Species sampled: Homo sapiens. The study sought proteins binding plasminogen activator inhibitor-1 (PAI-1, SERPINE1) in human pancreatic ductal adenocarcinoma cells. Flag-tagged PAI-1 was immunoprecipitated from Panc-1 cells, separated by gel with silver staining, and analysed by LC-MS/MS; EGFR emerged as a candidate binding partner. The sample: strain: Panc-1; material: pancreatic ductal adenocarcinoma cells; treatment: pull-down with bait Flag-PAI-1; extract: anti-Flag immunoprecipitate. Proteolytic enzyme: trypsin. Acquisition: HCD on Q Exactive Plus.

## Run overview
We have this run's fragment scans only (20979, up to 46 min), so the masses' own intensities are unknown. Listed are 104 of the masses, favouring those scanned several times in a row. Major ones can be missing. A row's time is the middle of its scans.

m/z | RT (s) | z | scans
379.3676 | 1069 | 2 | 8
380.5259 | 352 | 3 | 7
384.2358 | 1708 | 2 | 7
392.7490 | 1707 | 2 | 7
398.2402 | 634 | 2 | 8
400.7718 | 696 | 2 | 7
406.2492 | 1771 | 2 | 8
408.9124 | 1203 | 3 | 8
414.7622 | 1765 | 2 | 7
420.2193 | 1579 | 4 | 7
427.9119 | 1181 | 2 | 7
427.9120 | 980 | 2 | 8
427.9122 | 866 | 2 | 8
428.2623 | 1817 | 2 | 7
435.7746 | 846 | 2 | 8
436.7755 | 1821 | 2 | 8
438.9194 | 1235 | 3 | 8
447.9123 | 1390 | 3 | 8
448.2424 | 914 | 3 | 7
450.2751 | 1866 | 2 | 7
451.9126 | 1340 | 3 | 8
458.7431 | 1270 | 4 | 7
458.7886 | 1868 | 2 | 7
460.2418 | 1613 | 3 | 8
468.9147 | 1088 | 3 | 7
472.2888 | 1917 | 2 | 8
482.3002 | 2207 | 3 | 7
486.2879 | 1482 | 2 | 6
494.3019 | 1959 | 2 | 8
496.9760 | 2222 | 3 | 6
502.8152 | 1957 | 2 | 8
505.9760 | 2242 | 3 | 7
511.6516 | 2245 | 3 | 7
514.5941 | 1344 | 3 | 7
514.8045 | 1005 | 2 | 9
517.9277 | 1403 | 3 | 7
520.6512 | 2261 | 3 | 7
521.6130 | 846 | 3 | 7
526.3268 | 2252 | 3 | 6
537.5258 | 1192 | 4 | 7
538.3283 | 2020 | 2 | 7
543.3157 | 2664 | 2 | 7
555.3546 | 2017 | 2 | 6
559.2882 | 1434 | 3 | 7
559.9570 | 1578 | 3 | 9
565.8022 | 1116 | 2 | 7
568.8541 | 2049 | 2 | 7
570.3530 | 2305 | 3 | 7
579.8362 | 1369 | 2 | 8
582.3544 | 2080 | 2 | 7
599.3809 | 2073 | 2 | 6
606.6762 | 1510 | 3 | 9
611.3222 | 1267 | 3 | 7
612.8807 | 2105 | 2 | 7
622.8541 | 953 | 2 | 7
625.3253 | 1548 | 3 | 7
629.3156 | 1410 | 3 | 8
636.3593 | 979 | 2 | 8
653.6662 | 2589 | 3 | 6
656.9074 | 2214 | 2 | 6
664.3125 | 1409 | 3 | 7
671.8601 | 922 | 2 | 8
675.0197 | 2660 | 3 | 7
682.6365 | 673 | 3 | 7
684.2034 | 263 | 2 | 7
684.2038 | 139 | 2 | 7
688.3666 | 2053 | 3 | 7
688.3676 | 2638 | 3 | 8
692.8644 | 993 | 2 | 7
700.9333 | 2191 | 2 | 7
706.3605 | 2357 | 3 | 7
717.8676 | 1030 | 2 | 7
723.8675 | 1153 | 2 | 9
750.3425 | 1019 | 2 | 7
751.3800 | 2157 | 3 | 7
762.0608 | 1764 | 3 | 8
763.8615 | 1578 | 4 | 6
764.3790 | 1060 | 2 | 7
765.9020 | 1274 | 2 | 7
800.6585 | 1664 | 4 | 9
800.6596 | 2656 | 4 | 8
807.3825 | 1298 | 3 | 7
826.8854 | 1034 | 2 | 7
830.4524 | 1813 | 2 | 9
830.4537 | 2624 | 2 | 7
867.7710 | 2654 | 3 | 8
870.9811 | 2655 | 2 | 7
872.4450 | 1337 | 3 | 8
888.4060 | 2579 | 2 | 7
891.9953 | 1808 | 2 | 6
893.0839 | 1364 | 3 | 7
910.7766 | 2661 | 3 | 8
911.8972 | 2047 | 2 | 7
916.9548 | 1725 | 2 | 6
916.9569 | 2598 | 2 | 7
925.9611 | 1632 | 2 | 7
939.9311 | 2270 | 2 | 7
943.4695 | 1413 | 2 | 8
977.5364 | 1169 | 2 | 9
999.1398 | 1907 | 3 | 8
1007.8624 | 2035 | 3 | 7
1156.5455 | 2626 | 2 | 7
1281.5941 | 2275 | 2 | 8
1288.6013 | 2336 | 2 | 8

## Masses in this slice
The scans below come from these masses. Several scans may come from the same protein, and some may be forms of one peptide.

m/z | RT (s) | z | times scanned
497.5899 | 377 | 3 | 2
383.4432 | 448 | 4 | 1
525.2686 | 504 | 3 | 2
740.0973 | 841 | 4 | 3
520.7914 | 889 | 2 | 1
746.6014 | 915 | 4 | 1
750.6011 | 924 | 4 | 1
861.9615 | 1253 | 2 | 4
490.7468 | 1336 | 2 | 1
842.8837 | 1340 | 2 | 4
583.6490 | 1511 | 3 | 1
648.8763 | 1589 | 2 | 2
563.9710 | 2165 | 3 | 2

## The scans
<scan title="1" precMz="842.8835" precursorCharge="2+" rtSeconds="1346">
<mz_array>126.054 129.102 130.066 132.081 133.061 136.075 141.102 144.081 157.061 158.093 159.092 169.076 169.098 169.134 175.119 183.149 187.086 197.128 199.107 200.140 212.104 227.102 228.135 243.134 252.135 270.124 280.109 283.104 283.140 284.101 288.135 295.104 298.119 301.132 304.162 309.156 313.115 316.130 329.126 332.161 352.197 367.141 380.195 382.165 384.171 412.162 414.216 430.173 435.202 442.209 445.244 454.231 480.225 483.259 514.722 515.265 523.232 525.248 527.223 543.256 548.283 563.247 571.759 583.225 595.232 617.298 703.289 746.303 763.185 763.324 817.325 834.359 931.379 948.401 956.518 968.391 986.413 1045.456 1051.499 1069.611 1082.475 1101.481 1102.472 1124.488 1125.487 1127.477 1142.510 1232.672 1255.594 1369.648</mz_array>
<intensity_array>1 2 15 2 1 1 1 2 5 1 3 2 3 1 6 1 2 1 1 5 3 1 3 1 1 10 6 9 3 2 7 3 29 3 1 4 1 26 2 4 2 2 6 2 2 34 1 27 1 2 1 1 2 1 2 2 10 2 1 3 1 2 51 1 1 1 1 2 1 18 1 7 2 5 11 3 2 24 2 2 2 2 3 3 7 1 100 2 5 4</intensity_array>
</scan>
Annotated peaks: 1142.510 is y10, 571.759 is y10++, 412.162 is b3-H2O, 298.119 is b2-H2O, 430.173 is b3, 316.130 is b2, 1045.456 is y9, 763.324 is y6, 523.232 is y9++, 1125.487 is y10-NH3, 288.135 is a2, 834.359 is y7, 380.195 is int PPNA, 175.119 is y1, 200.140 is int NL-CO, 948.401 is y8, 1255.594 is y11, 309.156 is int PPN, 1369.648 is y12, 212.104 is int PN, 543.256 is b4, 301.132 is int WN, 283.140 is int PNA, 228.135 is int NL, 159.092 is immonium W, 169.098 is int AP, 525.248 is b4-H2O, 515.265 is a4, 746.303 is y6-NH3, 931.379 is y8-NH3, 563.247 is y10-NH3++, 329.126 is int PAC[Carbamidomethyl], 514.722 is y9-NH3++, 595.232 is y4, 435.202 is y3, 141.102 is int AP-CO, 304.162 is y2, 158.093 is y1-NH3, 414.216 is int WNL, 548.283 is int PPNAPA
Putative peptide: EWNLPPNAPAC[Carbamidomethyl]MER
Probability: 0.99

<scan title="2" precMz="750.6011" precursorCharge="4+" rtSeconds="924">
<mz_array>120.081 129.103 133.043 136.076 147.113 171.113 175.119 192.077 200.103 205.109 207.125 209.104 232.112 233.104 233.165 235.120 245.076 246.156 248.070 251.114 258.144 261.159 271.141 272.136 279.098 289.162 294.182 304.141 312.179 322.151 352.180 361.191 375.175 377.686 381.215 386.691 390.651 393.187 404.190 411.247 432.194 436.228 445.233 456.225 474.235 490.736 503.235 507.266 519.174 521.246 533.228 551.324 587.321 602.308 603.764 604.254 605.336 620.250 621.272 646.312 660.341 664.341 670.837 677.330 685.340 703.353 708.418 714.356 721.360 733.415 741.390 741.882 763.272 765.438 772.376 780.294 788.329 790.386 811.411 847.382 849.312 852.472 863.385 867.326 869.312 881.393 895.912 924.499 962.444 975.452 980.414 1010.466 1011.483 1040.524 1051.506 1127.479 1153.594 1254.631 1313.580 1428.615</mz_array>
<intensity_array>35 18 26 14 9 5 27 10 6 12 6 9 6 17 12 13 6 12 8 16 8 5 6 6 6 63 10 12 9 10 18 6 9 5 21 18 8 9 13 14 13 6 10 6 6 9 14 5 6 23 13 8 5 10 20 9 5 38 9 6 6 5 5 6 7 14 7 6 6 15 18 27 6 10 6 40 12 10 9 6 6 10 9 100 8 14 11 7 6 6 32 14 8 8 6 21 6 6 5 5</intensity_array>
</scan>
Annotated peaks: 867.326 is y7, 289.162 is y2, 780.294 is y6, 120.081 is immonium F, 980.414 is y8, 175.119 is y1, 133.043 is immonium C(cam), 521.246 is b5, 1127.479 is y9, 352.180 is b7-H2O++, 233.104 is b2-H2O, 251.114 is b2, 703.353 is b7-H2O, 503.235 is b5-H2O, 881.393 is b8, 1010.466 is y18++, 432.194 is b8-H2O++, 235.120 is int PH, 404.190 is y3, 533.228 is y4, 304.141 is b3-H2O, 233.165 is int FL-CO, 895.912 is y15++, 322.151 is b3, 602.308 is b6-H2O, 375.175 is b4-H2O, 393.187 is b4, 490.736 is b9++, 209.104 is int HA, 863.385 is b8-H2O, 390.651 is y6++, 248.070 is int SC[Carbamidomethyl], 361.191 is b7++, 849.312 is y7-H2O, 847.382 is y14++, 763.272 is y6-NH3, 207.125 is int PH-CO, 721.360 is b7, 272.136 is y2-NH3, 200.103 is int AQ, 962.444 is b9-H2O, 1051.506 is b10, 245.076 is int ED, 271.141 is int AAQ, 664.341 is int PHKDSV, 1313.580 is y11, 261.159 is int FL, 171.113 is int VA, 1428.615 is y12
Putative peptide: [Acetyl]-AHAAQVTC[Carbamidomethyl]VAASPHKDSVFLSC[Carbamidomethyl]SEDNR
Probability: 0.90

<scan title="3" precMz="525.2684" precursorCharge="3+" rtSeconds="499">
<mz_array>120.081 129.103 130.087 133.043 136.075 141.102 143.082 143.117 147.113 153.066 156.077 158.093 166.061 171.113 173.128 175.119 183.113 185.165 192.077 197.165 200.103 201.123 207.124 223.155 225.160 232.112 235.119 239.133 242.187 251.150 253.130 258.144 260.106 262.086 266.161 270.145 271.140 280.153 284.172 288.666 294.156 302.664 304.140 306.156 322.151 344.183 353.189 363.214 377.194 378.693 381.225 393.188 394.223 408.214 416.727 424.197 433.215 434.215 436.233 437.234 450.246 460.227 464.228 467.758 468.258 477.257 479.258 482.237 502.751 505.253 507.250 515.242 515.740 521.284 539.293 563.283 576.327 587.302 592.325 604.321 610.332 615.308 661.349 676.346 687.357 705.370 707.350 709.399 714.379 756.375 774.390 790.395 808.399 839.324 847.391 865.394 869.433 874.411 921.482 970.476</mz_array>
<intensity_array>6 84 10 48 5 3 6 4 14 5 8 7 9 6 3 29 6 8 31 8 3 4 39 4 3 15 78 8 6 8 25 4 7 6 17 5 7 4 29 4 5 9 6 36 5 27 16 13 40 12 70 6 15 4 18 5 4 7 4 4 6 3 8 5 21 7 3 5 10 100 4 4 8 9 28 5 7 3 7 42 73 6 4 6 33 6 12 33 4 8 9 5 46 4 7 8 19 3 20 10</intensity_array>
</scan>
Annotated peaks: 505.253 is b5, 129.103 is y1-H2O, 235.119 is b2, 610.332 is y6, 381.225 is y3, 133.043 is immonium C(cam), 604.321 is b6, 377.194 is b4, 207.124 is a2, 306.156 is b3, 709.399 is y7, 687.357 is b7-H2O, 284.172 is y2, 539.293 is y5, 344.183 is b7-H2O++, 253.130 is b5++, 468.258 is y4, 869.433 is y8, 266.161 is y2-H2O, 353.189 is b7++, 232.112 is int C[Carbamidomethyl]V-CO, 147.113 is y1, 363.214 is y3-H2O, 130.087 is y1-NH3, 970.476 is y9, 302.664 is b6++, 521.284 is y5-H2O, 865.394 is b8, 260.106 is int C[Carbamidomethyl]V, 592.325 is y6-H2O, 477.257 is a5, 271.140 is int AAQ, 576.327 is a6, 847.391 is b8-H2O, 143.082 is int AA, 183.113 is int VT-H2O, 304.140 is int SPH-H2O, 705.370 is b7, 262.086 is int TC[Carbamidomethyl], 393.188 is int ASPH, 171.113 is int VA, 450.246 is y4-H2O, 322.151 is int SPH, 424.197 is b8-H2O++, 201.123 is int VT, 143.117 is int VA-CO, 173.128 is int VT-CO, 200.103 is int AQ
Putative peptide: [Delta:H(2)C(2)]-AHAAQVTC[Carbamidomethyl]VAASPHK
Probability: 0.90

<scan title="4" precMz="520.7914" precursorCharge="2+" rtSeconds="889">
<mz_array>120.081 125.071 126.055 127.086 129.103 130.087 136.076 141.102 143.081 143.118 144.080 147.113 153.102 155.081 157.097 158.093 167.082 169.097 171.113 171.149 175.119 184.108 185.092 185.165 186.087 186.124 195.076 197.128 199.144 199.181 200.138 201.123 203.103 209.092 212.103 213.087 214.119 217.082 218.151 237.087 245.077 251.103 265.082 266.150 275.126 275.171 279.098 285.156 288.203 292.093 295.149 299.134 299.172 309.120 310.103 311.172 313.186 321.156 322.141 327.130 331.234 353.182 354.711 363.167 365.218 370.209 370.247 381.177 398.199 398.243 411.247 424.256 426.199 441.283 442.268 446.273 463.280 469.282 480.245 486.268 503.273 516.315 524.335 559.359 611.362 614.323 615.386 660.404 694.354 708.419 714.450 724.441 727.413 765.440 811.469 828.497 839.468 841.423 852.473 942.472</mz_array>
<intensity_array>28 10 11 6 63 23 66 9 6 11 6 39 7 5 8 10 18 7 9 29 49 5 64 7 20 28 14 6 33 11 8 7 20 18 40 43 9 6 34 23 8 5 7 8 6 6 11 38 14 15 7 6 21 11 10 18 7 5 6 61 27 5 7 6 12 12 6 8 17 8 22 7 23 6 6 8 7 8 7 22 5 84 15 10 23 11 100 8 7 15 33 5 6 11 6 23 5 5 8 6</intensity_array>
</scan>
Annotated peaks: 615.386 is y6, 516.315 is y5, 185.092 is a2, 129.103 is y1-H2O, 327.130 is b3, 213.087 is b2, 147.113 is y1, 285.156 is int VGQ, 218.151 is y2, 714.450 is y7, 331.234 is y3, 130.087 is y1-NH3, 426.199 is b4, 828.497 is y8, 299.172 is int GQL, 311.172 is int PNV, 195.076 is b2-H2O, 370.209 is int NVVG, 309.120 is b3-H2O, 310.103 is b3-NH3, 398.243 is int VGQL, 200.138 is y2-H2O, 313.186 is int NVV, 463.280 is y9++, 201.123 is y2-NH3, 299.134 is a3, 811.469 is y8-NH3, 441.283 is y4-H2O, 442.268 is y4-NH3
Putative peptide: DPNVVGQLAK
Probability: 0.99
Likely co-fragmented peptide: VVLLGAPNAGK [z=2] - 199.144 is b2, 275.171 is y3, 486.268 is y5, 614.323 is y7, 727.413 is y8

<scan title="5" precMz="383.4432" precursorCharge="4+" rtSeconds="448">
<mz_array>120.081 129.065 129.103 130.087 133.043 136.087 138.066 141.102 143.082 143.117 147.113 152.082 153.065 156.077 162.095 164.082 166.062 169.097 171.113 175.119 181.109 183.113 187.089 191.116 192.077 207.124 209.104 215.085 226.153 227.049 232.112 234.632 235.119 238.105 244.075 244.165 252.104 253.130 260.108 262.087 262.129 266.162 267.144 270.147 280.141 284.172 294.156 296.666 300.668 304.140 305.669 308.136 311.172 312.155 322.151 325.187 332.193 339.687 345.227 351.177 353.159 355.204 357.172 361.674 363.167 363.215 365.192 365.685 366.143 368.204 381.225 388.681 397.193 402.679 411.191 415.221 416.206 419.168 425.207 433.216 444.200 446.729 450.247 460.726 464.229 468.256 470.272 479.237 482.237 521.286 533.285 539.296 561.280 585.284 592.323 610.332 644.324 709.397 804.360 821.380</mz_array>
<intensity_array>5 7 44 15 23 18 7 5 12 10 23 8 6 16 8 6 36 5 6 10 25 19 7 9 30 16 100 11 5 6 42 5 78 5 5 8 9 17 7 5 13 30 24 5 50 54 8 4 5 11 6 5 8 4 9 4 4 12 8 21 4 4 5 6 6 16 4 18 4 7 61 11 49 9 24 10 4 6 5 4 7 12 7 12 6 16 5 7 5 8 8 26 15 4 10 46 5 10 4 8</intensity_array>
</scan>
Relative to scan 3, this peptide measures about 43.04 Da lighter. The peaks in common include that scan's y1, y2, y3, y4, y5, y6 and y7. Moved by the same mass: scan 3's b6 to 561.280.
Annotated peaks: 209.104 is b2, 235.119 is int PH, 381.225 is y3, 284.172 is y2, 280.141 is b3, 610.332 is y6, 129.103 is y1-H2O, 232.112 is int C[Carbamidomethyl]V-CO, 266.162 is y2-H2O, 539.296 is y5, 181.109 is a2, 267.144 is y2-NH3, 133.043 is immonium C(cam), 147.113 is y1, 351.177 is b4, 365.685 is y14++++, 468.256 is y4, 363.215 is y3-H2O, 207.124 is int PH-CO, 561.280 is b6, 130.087 is y1-NH3, 262.129 is b3-H2O, 143.082 is int AA, 304.140 is int SPH-H2O, 709.397 is y7, 592.323 is y6-H2O, 143.117 is int VA-CO, 191.116 is y3++, 402.679 is b8-H2O++, 322.151 is int SPH, 521.286 is y5-H2O, 533.285 is a6, 260.108 is int C[Carbamidomethyl]V, 444.200 is b5-H2O, 450.247 is y4-H2O, 171.113 is int VA, 305.669 is y6++, 262.087 is int TC[Carbamidomethyl], 244.075 is int TC[Carbamidomethyl]-H2O, 234.632 is y4++, 355.204 is y7++, 312.155 is int Q[Ammonia-loss]VT, 296.666 is y6-H2O++
Putative peptide: AHAAQ[Ammonia-loss]VTC[Carbamidomethyl]VAASPHK
Probability: 0.65
Alternatives: anything else, 0.35

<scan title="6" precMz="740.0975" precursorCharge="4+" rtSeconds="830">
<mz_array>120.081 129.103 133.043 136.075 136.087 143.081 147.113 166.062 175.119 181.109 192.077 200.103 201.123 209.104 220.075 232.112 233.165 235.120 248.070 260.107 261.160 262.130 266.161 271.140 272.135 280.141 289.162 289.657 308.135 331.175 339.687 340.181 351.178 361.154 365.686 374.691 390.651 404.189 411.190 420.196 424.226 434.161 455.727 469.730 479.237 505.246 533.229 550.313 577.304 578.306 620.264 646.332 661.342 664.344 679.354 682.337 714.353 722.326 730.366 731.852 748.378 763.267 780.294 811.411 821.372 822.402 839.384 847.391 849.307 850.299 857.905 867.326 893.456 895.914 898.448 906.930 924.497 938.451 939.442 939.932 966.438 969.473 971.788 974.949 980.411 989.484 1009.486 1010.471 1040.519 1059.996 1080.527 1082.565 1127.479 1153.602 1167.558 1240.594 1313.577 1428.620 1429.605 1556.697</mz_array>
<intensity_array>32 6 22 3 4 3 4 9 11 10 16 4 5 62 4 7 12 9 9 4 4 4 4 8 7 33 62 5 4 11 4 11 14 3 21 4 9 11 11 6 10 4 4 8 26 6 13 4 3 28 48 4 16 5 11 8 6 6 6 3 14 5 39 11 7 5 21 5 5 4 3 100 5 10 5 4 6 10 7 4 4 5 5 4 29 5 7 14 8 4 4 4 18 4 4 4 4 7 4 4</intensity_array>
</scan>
Compared with scan 2, this peptide measures about 42.01 Da lighter. Recurring here: that scan's y7, y8, y9, y11, y12, y14++, y15++ and y18++. Moved by the same mass: scan 2's b2 to 209.104, b3 to 280.141, b4 to 351.178, b5 to 479.237, b7 to 679.354.
Annotated peaks: 867.326 is y7, 209.104 is b2, 289.162 is y2, 620.264 is y5, 780.294 is y6, 280.141 is b3, 120.081 is immonium F, 980.411 is y8, 578.306 is b6, 479.237 is b5, 133.043 is immonium C(cam), 839.384 is b8, 1127.479 is y9, 661.342 is b7-H2O, 1010.471 is y18++, 351.178 is b4, 533.229 is y4, 233.165 is int FL-CO, 175.119 is y1, 679.354 is b7, 404.189 is y3, 411.190 is b8-H2O++, 340.181 is b7++, 331.175 is b7-H2O++, 181.109 is a2, 938.451 is b9, 895.914 is y15++, 248.070 is int SC[Carbamidomethyl], 390.651 is y6++, 235.120 is int PH, 271.140 is int AAQ, 469.730 is b9++, 272.135 is y2-NH3, 821.372 is b8-H2O, 1009.486 is b10, 232.112 is int C[Carbamidomethyl]V-CO, 1428.620 is y12, 420.196 is b8++, 505.246 is b10++, 989.484 is b19++, 763.267 is y6-NH3, 847.391 is y14++, 289.657 is b6++, 664.344 is int PHKDSV, 201.123 is int VT, 200.103 is int AQ, 1080.527 is b11, 974.949 is y17++, 261.160 is int FL, 220.075 is int SC[Carbamidomethyl]-CO, 1313.577 is y11, 550.313 is a6, 1059.996 is y19++, 1167.558 is b12, 1556.697 is y13, 266.161 is int HK, 850.299 is y7-NH3, 260.107 is int C[Carbamidomethyl]V, 966.438 is y17-NH3++, 262.130 is b3-H2O, 143.081 is int AA, 857.905 is b17-NH3++, 361.154 is int VTC[Carbamidomethyl]
Putative peptide: AHAAQVTC[Carbamidomethyl]VAASPHKDSVFLSC[Carbamidomethyl]SEDNR
Probability: 0.99

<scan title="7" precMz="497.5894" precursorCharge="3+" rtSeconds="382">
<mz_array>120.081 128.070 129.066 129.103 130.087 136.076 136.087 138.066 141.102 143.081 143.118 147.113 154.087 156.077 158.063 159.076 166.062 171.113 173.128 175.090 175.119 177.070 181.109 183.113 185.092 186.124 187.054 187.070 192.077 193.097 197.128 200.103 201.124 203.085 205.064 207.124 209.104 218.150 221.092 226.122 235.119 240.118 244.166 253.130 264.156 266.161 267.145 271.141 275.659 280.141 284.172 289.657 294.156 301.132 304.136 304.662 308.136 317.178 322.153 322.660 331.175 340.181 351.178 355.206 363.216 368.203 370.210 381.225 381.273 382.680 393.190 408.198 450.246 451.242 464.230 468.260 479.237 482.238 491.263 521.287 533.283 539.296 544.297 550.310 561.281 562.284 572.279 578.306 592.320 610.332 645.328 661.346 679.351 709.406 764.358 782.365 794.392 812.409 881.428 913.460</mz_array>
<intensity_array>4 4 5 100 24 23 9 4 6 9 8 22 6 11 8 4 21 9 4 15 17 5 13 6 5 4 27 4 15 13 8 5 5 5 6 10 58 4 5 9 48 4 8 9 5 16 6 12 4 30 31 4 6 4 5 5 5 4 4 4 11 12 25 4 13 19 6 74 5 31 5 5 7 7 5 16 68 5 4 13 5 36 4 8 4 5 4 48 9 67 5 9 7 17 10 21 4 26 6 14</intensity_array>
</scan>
Relative to scan 3, the neutral mass is about 83.04 Da lighter. Shared peaks include scan 3's y1, y2, y3, y4, y5, y6 and y7. Shifted by that mass: scan 3's b8 to 782.365.
Annotated peaks: 129.103 is y1-H2O, 381.225 is y3, 479.237 is b5, 610.332 is y6, 209.104 is b2, 578.306 is b6, 235.119 is int PH, 539.296 is y5, 382.680 is b8-H2O++, 284.172 is y2, 280.141 is b3, 187.054 is int TC-H2O, 812.409 is y8, 351.178 is b4, 130.087 is y1-NH3, 147.113 is y1, 782.365 is b8, 709.406 is y7, 468.260 is y4, 266.161 is y2-H2O, 175.090 is int CV-CO, 913.460 is y9, 363.216 is y3-H2O, 521.287 is y5-H2O, 181.109 is a2, 340.181 is b7++, 271.141 is int AAQ, 331.175 is b7-H2O++, 207.124 is int PH-CO, 764.358 is b8-H2O, 143.081 is int AA, 592.320 is y6-H2O, 661.346 is b7-H2O, 226.122 is y4-NH3++, 171.113 is int VA, 550.310 is a6, 143.118 is int VA-CO, 450.246 is y4-H2O, 451.242 is a5, 679.351 is b7, 370.210 is int AAQV, 205.064 is int TC, 881.428 is b9, 183.113 is int VT-H2O, 267.145 is y2-NH3, 408.198 is int HAAQ, 177.070 is int TC-CO, 200.103 is int AQ, 562.284 is y11-NH3++, 201.124 is int VT, 304.136 is int VTC, 185.092 is int SP, 203.085 is int CV, 393.190 is int ASPH, 173.128 is int VT-CO, 159.076 is int AS, 355.206 is y7++, 322.153 is int SPH, 289.657 is b6++, 561.281 is b6-NH3
Putative peptide: AHAAQVTCVAASPHK
Probability: 0.99

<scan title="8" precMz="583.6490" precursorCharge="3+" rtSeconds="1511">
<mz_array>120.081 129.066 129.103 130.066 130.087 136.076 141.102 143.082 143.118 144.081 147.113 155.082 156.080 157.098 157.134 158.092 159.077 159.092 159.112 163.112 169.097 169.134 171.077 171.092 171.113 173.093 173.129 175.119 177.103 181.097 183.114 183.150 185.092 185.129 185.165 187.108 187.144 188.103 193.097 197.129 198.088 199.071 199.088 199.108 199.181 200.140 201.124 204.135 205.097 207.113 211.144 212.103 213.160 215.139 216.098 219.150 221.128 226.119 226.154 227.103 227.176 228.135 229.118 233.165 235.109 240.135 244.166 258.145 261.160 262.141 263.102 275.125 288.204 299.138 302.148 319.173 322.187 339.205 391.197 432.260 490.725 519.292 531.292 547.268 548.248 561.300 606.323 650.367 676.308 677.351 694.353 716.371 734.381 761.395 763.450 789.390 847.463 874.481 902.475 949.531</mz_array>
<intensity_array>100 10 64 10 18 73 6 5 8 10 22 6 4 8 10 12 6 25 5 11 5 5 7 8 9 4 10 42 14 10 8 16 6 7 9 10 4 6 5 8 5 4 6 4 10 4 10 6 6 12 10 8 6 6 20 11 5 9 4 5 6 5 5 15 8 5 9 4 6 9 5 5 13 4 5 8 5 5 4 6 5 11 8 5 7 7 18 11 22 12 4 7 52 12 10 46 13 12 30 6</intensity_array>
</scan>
Annotated peaks: 136.076 is immonium Y, 734.381 is y8, 789.390 is b7, 175.119 is y1, 902.475 is b8, 676.308 is b6, 216.098 is int GAS, 606.323 is y6, 847.463 is y9, 874.481 is a8, 761.395 is a7, 158.092 is y1-NH3, 519.292 is y5, 319.173 is y3, 548.248 is b4, 716.371 is y8-H2O, 432.260 is y4, 198.088 is int GAS-H2O, 240.135 is int LSG-H2O, 302.148 is y3-NH3, 258.145 is int LSG
Putative peptide: [Delta:H(2)C(2)]-YRSDGALLLGASSLSGR
Probability: 0.70
Alternatives: anything else, 0.30

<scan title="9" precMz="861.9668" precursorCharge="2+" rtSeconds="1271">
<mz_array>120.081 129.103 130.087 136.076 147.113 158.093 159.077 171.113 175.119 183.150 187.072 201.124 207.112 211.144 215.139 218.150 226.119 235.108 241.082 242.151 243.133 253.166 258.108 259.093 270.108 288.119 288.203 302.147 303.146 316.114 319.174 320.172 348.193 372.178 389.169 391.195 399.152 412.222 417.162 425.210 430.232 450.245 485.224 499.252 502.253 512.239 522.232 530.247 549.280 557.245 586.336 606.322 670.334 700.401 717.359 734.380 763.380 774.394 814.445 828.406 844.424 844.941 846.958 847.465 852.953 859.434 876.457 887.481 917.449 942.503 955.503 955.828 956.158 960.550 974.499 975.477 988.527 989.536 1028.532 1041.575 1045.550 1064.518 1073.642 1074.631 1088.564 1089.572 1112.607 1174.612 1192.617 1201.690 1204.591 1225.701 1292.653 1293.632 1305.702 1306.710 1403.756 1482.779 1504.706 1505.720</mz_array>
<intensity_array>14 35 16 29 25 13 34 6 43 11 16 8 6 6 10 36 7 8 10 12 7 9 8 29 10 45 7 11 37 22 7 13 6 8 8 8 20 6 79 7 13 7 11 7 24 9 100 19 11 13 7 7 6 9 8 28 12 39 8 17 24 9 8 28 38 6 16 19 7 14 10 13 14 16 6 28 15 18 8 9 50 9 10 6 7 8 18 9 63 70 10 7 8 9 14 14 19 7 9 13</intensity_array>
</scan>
Annotated peaks: 522.232 is b4, 1201.690 is y13, 175.119 is y1, 852.953 is precursor-H2O++, 303.146 is b2-NH3, 136.076 is immonium Y, 734.380 is y8, 847.465 is y9, 1403.756 is y15, 989.536 is b9, 960.550 is y10, 876.457 is b8, 320.172 is b2, 158.093 is y1-NH3, 242.151 is int GAL, 763.380 is b7, 302.147 is y3-NH3, 1073.642 is y11, 717.359 is y8-NH3, 319.174 is y3, 606.322 is y6, 859.434 is b8-NH3
Putative peptide: YRSDGALLLGASSLSGR
Probability: 0.90

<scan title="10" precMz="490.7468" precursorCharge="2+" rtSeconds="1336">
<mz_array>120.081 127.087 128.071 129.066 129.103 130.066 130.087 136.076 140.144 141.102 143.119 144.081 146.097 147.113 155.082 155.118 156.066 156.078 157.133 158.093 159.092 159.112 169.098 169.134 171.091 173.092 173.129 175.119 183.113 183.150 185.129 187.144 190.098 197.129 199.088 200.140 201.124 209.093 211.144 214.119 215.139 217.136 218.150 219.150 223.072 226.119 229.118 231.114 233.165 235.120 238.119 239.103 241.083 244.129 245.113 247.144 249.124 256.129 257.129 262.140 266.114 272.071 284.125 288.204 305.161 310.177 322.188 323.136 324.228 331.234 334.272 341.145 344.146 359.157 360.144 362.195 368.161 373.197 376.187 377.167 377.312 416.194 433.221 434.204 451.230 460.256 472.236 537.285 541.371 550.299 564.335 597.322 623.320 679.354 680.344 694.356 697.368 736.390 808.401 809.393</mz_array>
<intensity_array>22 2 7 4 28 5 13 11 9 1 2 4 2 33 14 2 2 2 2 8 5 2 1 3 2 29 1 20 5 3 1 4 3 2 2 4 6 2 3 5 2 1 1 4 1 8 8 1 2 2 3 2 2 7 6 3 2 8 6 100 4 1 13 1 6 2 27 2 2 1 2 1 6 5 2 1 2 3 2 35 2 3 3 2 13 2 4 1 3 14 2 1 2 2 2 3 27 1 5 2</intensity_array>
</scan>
Annotated peaks: 697.368 is y5, 322.188 is y2, 120.081 is immonium F, 175.119 is y1, 550.299 is y4, 451.230 is y3, 284.125 is b2, 158.093 is y1-NH3, 256.129 is a2, 128.071 is a1, 305.161 is y2-NH3, 808.401 is y6-NH3, 266.114 is b2-H2O, 433.221 is y3-H2O, 156.066 is b1, 434.204 is y3-NH3, 376.187 is int FVE, 679.354 is y5-H2O, 680.344 is y5-NH3
Putative peptide: [Delta:H(2)C(2)]-EQFVEFR
Probability: 0.90

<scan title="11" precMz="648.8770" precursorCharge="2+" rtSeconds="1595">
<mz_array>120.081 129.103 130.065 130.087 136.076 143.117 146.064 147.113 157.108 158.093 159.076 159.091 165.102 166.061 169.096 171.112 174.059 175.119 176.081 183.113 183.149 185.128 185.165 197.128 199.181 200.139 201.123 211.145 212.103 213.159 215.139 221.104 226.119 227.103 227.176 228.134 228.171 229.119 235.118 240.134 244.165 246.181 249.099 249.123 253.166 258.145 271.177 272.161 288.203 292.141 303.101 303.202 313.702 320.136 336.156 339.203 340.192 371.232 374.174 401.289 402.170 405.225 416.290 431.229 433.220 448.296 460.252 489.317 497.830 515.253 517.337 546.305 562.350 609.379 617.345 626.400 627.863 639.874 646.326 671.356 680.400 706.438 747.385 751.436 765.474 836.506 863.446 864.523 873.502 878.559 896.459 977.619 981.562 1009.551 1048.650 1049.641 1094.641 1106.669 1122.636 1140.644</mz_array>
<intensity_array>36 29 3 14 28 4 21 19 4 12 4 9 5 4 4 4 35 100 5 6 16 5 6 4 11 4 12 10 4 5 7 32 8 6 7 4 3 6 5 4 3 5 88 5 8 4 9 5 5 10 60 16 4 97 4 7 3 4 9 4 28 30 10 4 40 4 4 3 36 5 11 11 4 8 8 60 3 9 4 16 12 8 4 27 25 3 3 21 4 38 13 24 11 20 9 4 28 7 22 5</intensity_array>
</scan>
Annotated peaks: 175.119 is y1, 303.101 is b2, 626.400 is y5, 878.559 is y7-NH3, 497.830 is y8++, 174.059 is b1, 1094.641 is a9, 402.170 is b3, 765.474 is y6-NH3, 977.619 is y8-NH3, 1122.636 is b9, 146.064 is a1, 1009.551 is b8, 671.356 is b5, 896.459 is b7, 158.093 is y1-NH3, 201.123 is int EV-CO, 199.181 is int LI-CO, 981.562 is a8, 271.177 is y2-NH3, 374.174 is a3, 639.874 is precursor-H2O++, 226.119 is int PQ, 609.379 is y5-NH3, 339.203 is int PQL, 1106.669 is y9-NH3, 227.176 is int LI, 185.165 is int VL-CO, 229.119 is int EV, 288.203 is y2, 213.159 is int VL, 515.253 is b4, 313.702 is y5++, 562.350 is y9++, 157.108 is y1-H2O, 401.289 is y3, 448.296 is y7++, 489.317 is y8-NH3++
Putative peptide: [Acetyl]-MEVLRPQLIR
Probability: 0.99

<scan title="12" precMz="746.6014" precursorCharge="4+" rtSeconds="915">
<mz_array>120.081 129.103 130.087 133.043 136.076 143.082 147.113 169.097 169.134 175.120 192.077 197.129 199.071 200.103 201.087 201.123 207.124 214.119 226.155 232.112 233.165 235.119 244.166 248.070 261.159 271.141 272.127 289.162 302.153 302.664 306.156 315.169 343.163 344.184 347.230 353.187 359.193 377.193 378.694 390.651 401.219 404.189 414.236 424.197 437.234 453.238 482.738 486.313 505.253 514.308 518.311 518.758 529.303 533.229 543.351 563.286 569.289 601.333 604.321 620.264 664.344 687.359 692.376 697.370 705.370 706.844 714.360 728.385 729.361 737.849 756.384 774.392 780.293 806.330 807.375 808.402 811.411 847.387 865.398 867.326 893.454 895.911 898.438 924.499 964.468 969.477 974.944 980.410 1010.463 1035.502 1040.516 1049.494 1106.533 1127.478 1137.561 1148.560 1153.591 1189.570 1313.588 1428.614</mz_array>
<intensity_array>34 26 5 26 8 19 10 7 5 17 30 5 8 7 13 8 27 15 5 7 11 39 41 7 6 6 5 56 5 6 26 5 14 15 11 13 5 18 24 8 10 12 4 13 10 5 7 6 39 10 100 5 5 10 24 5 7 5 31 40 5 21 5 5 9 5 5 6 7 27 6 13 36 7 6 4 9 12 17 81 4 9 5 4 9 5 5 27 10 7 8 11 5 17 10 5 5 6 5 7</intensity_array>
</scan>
Against scan 6, this peptide measures about 26.02 Da heavier. Recurring here: that scan's y8, y9, y11, y12, y14++, y15++, y17++ and y18++. Moved by the same mass: scan 6's b2 to 235.119, b3 to 306.156, b4 to 377.193, b5 to 505.253, b6 to 604.321.
Annotated peaks: 867.326 is y7, 289.162 is y2, 620.264 is y5, 235.119 is b2, 505.253 is b5, 780.293 is y6, 120.081 is immonium F, 604.321 is b6, 980.410 is y8, 207.124 is a2, 306.156 is b3, 133.043 is immonium C(cam), 687.359 is b7-H2O, 143.082 is int AA, 377.193 is b4, 865.398 is b8, 175.120 is y1, 1127.478 is y9, 344.184 is b7-H2O++, 424.197 is b8-H2O++, 353.187 is b7++, 847.387 is y14++, 404.189 is y3, 233.165 is int FL-CO, 533.229 is y4, 1010.463 is y18++, 895.911 is y15++, 964.468 is b9, 705.370 is b7, 201.123 is int VT, 390.651 is y6++, 1428.614 is y12, 482.738 is b9++, 200.103 is int AQ, 1035.502 is b10, 248.070 is int SC[Carbamidomethyl], 261.159 is int FL, 271.141 is int AAQ, 302.664 is b6++, 664.344 is int PHKDSV, 1313.588 is y11, 1106.533 is b11, 974.944 is y17++
Putative peptide: [Delta:H(2)C(2)]-AHAAQVTC[Carbamidomethyl]VAASPHKDSVFLSC[Carbamidomethyl]SEDNR
Probability: 0.85
Alternatives: anything else, 0.15

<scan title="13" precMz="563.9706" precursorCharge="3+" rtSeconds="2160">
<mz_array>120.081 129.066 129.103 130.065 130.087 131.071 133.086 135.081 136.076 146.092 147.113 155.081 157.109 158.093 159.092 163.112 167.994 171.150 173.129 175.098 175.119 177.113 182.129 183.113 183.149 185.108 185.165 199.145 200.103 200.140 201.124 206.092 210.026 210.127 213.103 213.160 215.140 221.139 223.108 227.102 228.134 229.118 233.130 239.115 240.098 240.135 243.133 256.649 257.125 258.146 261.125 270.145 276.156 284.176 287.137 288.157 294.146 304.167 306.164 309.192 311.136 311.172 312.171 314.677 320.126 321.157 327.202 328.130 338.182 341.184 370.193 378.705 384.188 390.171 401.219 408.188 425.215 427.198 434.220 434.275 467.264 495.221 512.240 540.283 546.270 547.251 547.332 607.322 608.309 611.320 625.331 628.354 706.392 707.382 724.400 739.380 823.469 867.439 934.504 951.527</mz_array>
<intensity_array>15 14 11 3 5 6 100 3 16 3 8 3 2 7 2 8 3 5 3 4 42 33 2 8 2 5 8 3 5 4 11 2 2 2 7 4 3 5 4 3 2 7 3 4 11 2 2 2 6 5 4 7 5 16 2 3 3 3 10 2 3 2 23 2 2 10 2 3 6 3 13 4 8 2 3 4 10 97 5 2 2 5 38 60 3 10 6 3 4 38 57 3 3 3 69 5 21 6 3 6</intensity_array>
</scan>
Annotated peaks: 427.198 is b3, 724.400 is y6, 540.283 is b4, 625.331 is y5, 175.119 is y1, 611.320 is b5, 312.171 is b2, 823.469 is y7, 136.076 is immonium Y, 284.176 is a2, 201.124 is int LS, 321.157 is y2-NH3, 425.215 is y3, 183.113 is int LS-H2O, 185.165 is int VL-CO, 158.093 is y1-NH3, 270.145 is int LSS-H2O, 229.118 is int DL, 257.125 is int QQ, 867.439 is b7, 338.182 is y2, 951.527 is y8, 495.221 is y4-NH3, 739.380 is b6, 200.103 is int AQ, 171.150 is int VV-CO, 408.188 is y3-NH3, 200.140 is int QV-CO, 213.160 is int VL, 608.309 is y5-NH3, 607.322 is y5-H2O, 304.167 is y5-H2O++, 934.504 is y8-NH3, 706.392 is y6-H2O, 288.157 is int LSS, 173.129 is int LS-CO, 199.145 is int VV, 327.202 is int QVV, 159.092 is immonium W, 467.264 is y8-H2O++, 228.134 is int QV, 157.109 is y1-H2O
Putative peptide: [Delta:H(2)C(2)]-VWDLAQQVVLSSYR
Probability: 0.90

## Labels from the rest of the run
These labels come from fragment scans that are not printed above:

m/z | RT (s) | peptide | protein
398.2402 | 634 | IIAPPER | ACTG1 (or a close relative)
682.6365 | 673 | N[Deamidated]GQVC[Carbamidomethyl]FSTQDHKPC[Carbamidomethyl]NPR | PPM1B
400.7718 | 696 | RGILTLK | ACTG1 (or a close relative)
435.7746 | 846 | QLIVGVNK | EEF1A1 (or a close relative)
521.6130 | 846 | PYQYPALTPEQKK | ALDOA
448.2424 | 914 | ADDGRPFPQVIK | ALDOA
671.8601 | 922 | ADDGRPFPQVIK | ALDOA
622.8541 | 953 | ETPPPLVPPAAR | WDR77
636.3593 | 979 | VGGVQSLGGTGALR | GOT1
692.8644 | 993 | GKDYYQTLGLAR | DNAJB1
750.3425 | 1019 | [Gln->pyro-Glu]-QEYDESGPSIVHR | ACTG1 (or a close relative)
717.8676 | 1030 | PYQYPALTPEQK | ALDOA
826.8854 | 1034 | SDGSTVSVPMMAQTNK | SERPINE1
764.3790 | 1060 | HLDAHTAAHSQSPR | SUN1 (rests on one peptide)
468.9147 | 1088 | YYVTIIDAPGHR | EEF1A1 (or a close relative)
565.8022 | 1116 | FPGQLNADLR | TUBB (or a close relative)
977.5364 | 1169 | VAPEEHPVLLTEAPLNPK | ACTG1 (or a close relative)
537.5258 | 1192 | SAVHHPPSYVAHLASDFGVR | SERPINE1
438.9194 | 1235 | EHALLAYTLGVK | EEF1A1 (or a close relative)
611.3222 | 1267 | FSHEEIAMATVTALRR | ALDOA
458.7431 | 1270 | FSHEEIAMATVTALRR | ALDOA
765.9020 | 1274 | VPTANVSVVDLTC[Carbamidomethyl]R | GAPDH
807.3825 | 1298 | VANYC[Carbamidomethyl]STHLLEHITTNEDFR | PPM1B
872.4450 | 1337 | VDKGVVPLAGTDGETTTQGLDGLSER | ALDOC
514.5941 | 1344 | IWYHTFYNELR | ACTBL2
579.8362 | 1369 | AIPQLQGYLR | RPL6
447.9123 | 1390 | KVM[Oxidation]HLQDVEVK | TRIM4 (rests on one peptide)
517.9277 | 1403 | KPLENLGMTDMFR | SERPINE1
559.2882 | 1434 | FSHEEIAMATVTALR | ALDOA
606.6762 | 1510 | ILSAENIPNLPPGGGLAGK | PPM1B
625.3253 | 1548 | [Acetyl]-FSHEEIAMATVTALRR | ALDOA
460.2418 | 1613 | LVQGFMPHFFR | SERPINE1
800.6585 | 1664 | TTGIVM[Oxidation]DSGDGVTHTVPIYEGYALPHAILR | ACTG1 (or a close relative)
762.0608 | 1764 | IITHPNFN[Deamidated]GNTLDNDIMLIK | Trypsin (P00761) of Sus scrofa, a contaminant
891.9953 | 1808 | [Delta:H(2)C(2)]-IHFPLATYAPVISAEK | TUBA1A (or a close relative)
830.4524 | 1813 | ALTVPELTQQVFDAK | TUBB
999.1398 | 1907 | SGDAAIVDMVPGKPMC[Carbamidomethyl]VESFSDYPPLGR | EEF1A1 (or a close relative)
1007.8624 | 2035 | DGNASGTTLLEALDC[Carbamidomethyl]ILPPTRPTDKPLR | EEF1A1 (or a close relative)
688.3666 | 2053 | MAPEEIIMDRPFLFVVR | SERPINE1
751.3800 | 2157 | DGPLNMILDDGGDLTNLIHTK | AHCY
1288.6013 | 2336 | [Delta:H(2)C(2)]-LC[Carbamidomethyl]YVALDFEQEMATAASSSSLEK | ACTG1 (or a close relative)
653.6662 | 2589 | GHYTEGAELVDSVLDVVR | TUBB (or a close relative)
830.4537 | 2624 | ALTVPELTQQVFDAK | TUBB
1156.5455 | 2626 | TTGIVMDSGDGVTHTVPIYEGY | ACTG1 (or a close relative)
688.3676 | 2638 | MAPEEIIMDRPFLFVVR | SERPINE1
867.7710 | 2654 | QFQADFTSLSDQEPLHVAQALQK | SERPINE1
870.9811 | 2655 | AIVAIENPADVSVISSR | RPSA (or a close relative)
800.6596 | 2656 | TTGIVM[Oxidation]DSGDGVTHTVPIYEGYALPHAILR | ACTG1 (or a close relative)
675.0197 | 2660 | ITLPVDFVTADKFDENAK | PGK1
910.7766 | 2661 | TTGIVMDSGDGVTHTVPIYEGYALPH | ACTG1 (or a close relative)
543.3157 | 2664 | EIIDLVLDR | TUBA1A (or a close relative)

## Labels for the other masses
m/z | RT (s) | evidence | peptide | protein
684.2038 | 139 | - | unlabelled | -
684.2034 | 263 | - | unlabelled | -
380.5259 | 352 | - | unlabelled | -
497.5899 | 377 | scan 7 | AHAAQVTCVAASPHK | WDR77
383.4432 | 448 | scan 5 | AHAAQ[Ammonia-loss]VTC[Carbamidomethyl]VAASPHK (uncertain) | WDR77, if the peptide is right
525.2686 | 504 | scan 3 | [Delta:H(2)C(2)]-AHAAQVTC[Carbamidomethyl]VAASPHK | WDR77
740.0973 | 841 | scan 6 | AHAAQVTC[Carbamidomethyl]VAASPHKDSVFLSC[Carbamidomethyl]SEDNR | WDR77
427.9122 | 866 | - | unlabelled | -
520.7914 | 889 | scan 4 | DPNVVGQLAK | SUCLG2
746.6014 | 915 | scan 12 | [Delta:H(2)C(2)]-AHAAQVTC[Carbamidomethyl]VAASPHKDSVFLSC[Carbamidomethyl]SEDNR | WDR77
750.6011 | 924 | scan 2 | [Acetyl]-AHAAQVTC[Carbamidomethyl]VAASPHKDSVFLSC[Carbamidomethyl]SEDNR | WDR77
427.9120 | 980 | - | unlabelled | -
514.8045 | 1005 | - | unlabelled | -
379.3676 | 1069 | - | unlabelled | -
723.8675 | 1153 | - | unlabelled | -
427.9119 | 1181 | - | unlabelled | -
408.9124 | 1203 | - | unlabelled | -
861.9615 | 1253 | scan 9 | YRSDGALLLGASSLSGR | WDR77
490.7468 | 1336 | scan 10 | [Delta:H(2)C(2)]-EQFVEFR | CALU
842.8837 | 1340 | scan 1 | EWNLPPNAPAC[Carbamidomethyl]MER | WDR77
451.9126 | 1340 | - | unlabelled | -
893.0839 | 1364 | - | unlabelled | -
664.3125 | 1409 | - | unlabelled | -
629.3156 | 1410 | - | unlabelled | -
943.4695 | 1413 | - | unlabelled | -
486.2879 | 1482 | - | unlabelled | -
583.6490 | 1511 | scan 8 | [Delta:H(2)C(2)]-YRSDGALLLGASSLSGR (uncertain) | WDR77, if the peptide is right
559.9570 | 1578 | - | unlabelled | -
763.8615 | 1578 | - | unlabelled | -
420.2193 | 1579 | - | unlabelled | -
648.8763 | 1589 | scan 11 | [Acetyl]-MEVLRPQLIR | ASCC1 (or a close relative)
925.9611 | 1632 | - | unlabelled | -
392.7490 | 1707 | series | likely a PEG-type polymer or detergent, in a series with steps of C2H4O | -
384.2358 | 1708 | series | likely a PEG-type polymer or detergent, in a series with steps of C2H4O | -
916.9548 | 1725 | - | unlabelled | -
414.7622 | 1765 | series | likely a PEG-type polymer or detergent, in a series with steps of C2H4O | -
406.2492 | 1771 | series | likely a PEG-type polymer or detergent, in a series with steps of C2H4O | -
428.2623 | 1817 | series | likely a PEG-type polymer or detergent, in a series with steps of C2H4O | -
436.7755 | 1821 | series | likely a PEG-type polymer or detergent, in a series with steps of C2H4O | -
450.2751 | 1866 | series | likely a PEG-type polymer or detergent, in a series with steps of C2H4O | -
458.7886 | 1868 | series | likely a PEG-type polymer or detergent, in a series with steps of C2H4O | -
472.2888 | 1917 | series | likely a PEG-type polymer or detergent, in a series with steps of C2H4O | -
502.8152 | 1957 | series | likely a PEG-type polymer or detergent, in a series with steps of C2H4O | -
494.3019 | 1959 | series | likely a PEG-type polymer or detergent, in a series with steps of C2H4O | -
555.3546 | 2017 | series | likely a PEG-type polymer or detergent, in a series with steps of C2H4O | -
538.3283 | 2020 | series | likely a PEG-type polymer or detergent, in a series with steps of C2H4O | -
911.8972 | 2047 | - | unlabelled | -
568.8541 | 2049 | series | likely a PEG-type polymer or detergent, in a series with steps of C2H4O | -
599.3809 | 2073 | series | likely a PEG-type polymer or detergent, in a series with steps of C2H4O | -
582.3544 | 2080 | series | likely a PEG-type polymer or detergent, in a series with steps of C2H4O | -
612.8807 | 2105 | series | likely a PEG-type polymer or detergent, in a series with steps of C2H4O | -
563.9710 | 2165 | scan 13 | [Delta:H(2)C(2)]-VWDLAQQVVLSSYR | WDR77
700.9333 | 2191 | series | likely a PEG-type polymer or detergent, in a series with steps of C2H4O | -
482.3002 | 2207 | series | likely a PEG-type polymer or detergent, in a series with steps of C2H4O | -
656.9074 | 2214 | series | likely a PEG-type polymer or detergent, in a series with steps of C2H4O | -
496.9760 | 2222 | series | likely a PEG-type polymer or detergent, in a series with steps of C2H4O | -
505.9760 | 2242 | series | likely a PEG-type polymer or detergent, in a series with steps of C2H4O | -
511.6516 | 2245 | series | likely a PEG-type polymer or detergent, in a series with steps of C2H4O | -
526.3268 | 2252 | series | likely a PEG-type polymer or detergent, in a series with steps of C2H4O | -
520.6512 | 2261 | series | likely a PEG-type polymer or detergent, in a series with steps of C2H4O | -
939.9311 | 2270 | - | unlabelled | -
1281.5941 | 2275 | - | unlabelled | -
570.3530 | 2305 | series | likely a PEG-type polymer or detergent, in a series with steps of C2H4O | -
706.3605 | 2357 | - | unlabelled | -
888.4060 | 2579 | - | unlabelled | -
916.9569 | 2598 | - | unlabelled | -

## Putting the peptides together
- Scans 1, 2, 3, 6, 7, 9, 12 and 13: 5 peptides of Methylosome protein WDR77 (WDR77, Q9BQA1). These scans cover residues 16-29, 36-52 and 151-191 of its 342 residues. Scans 5 and 8 may belong here too.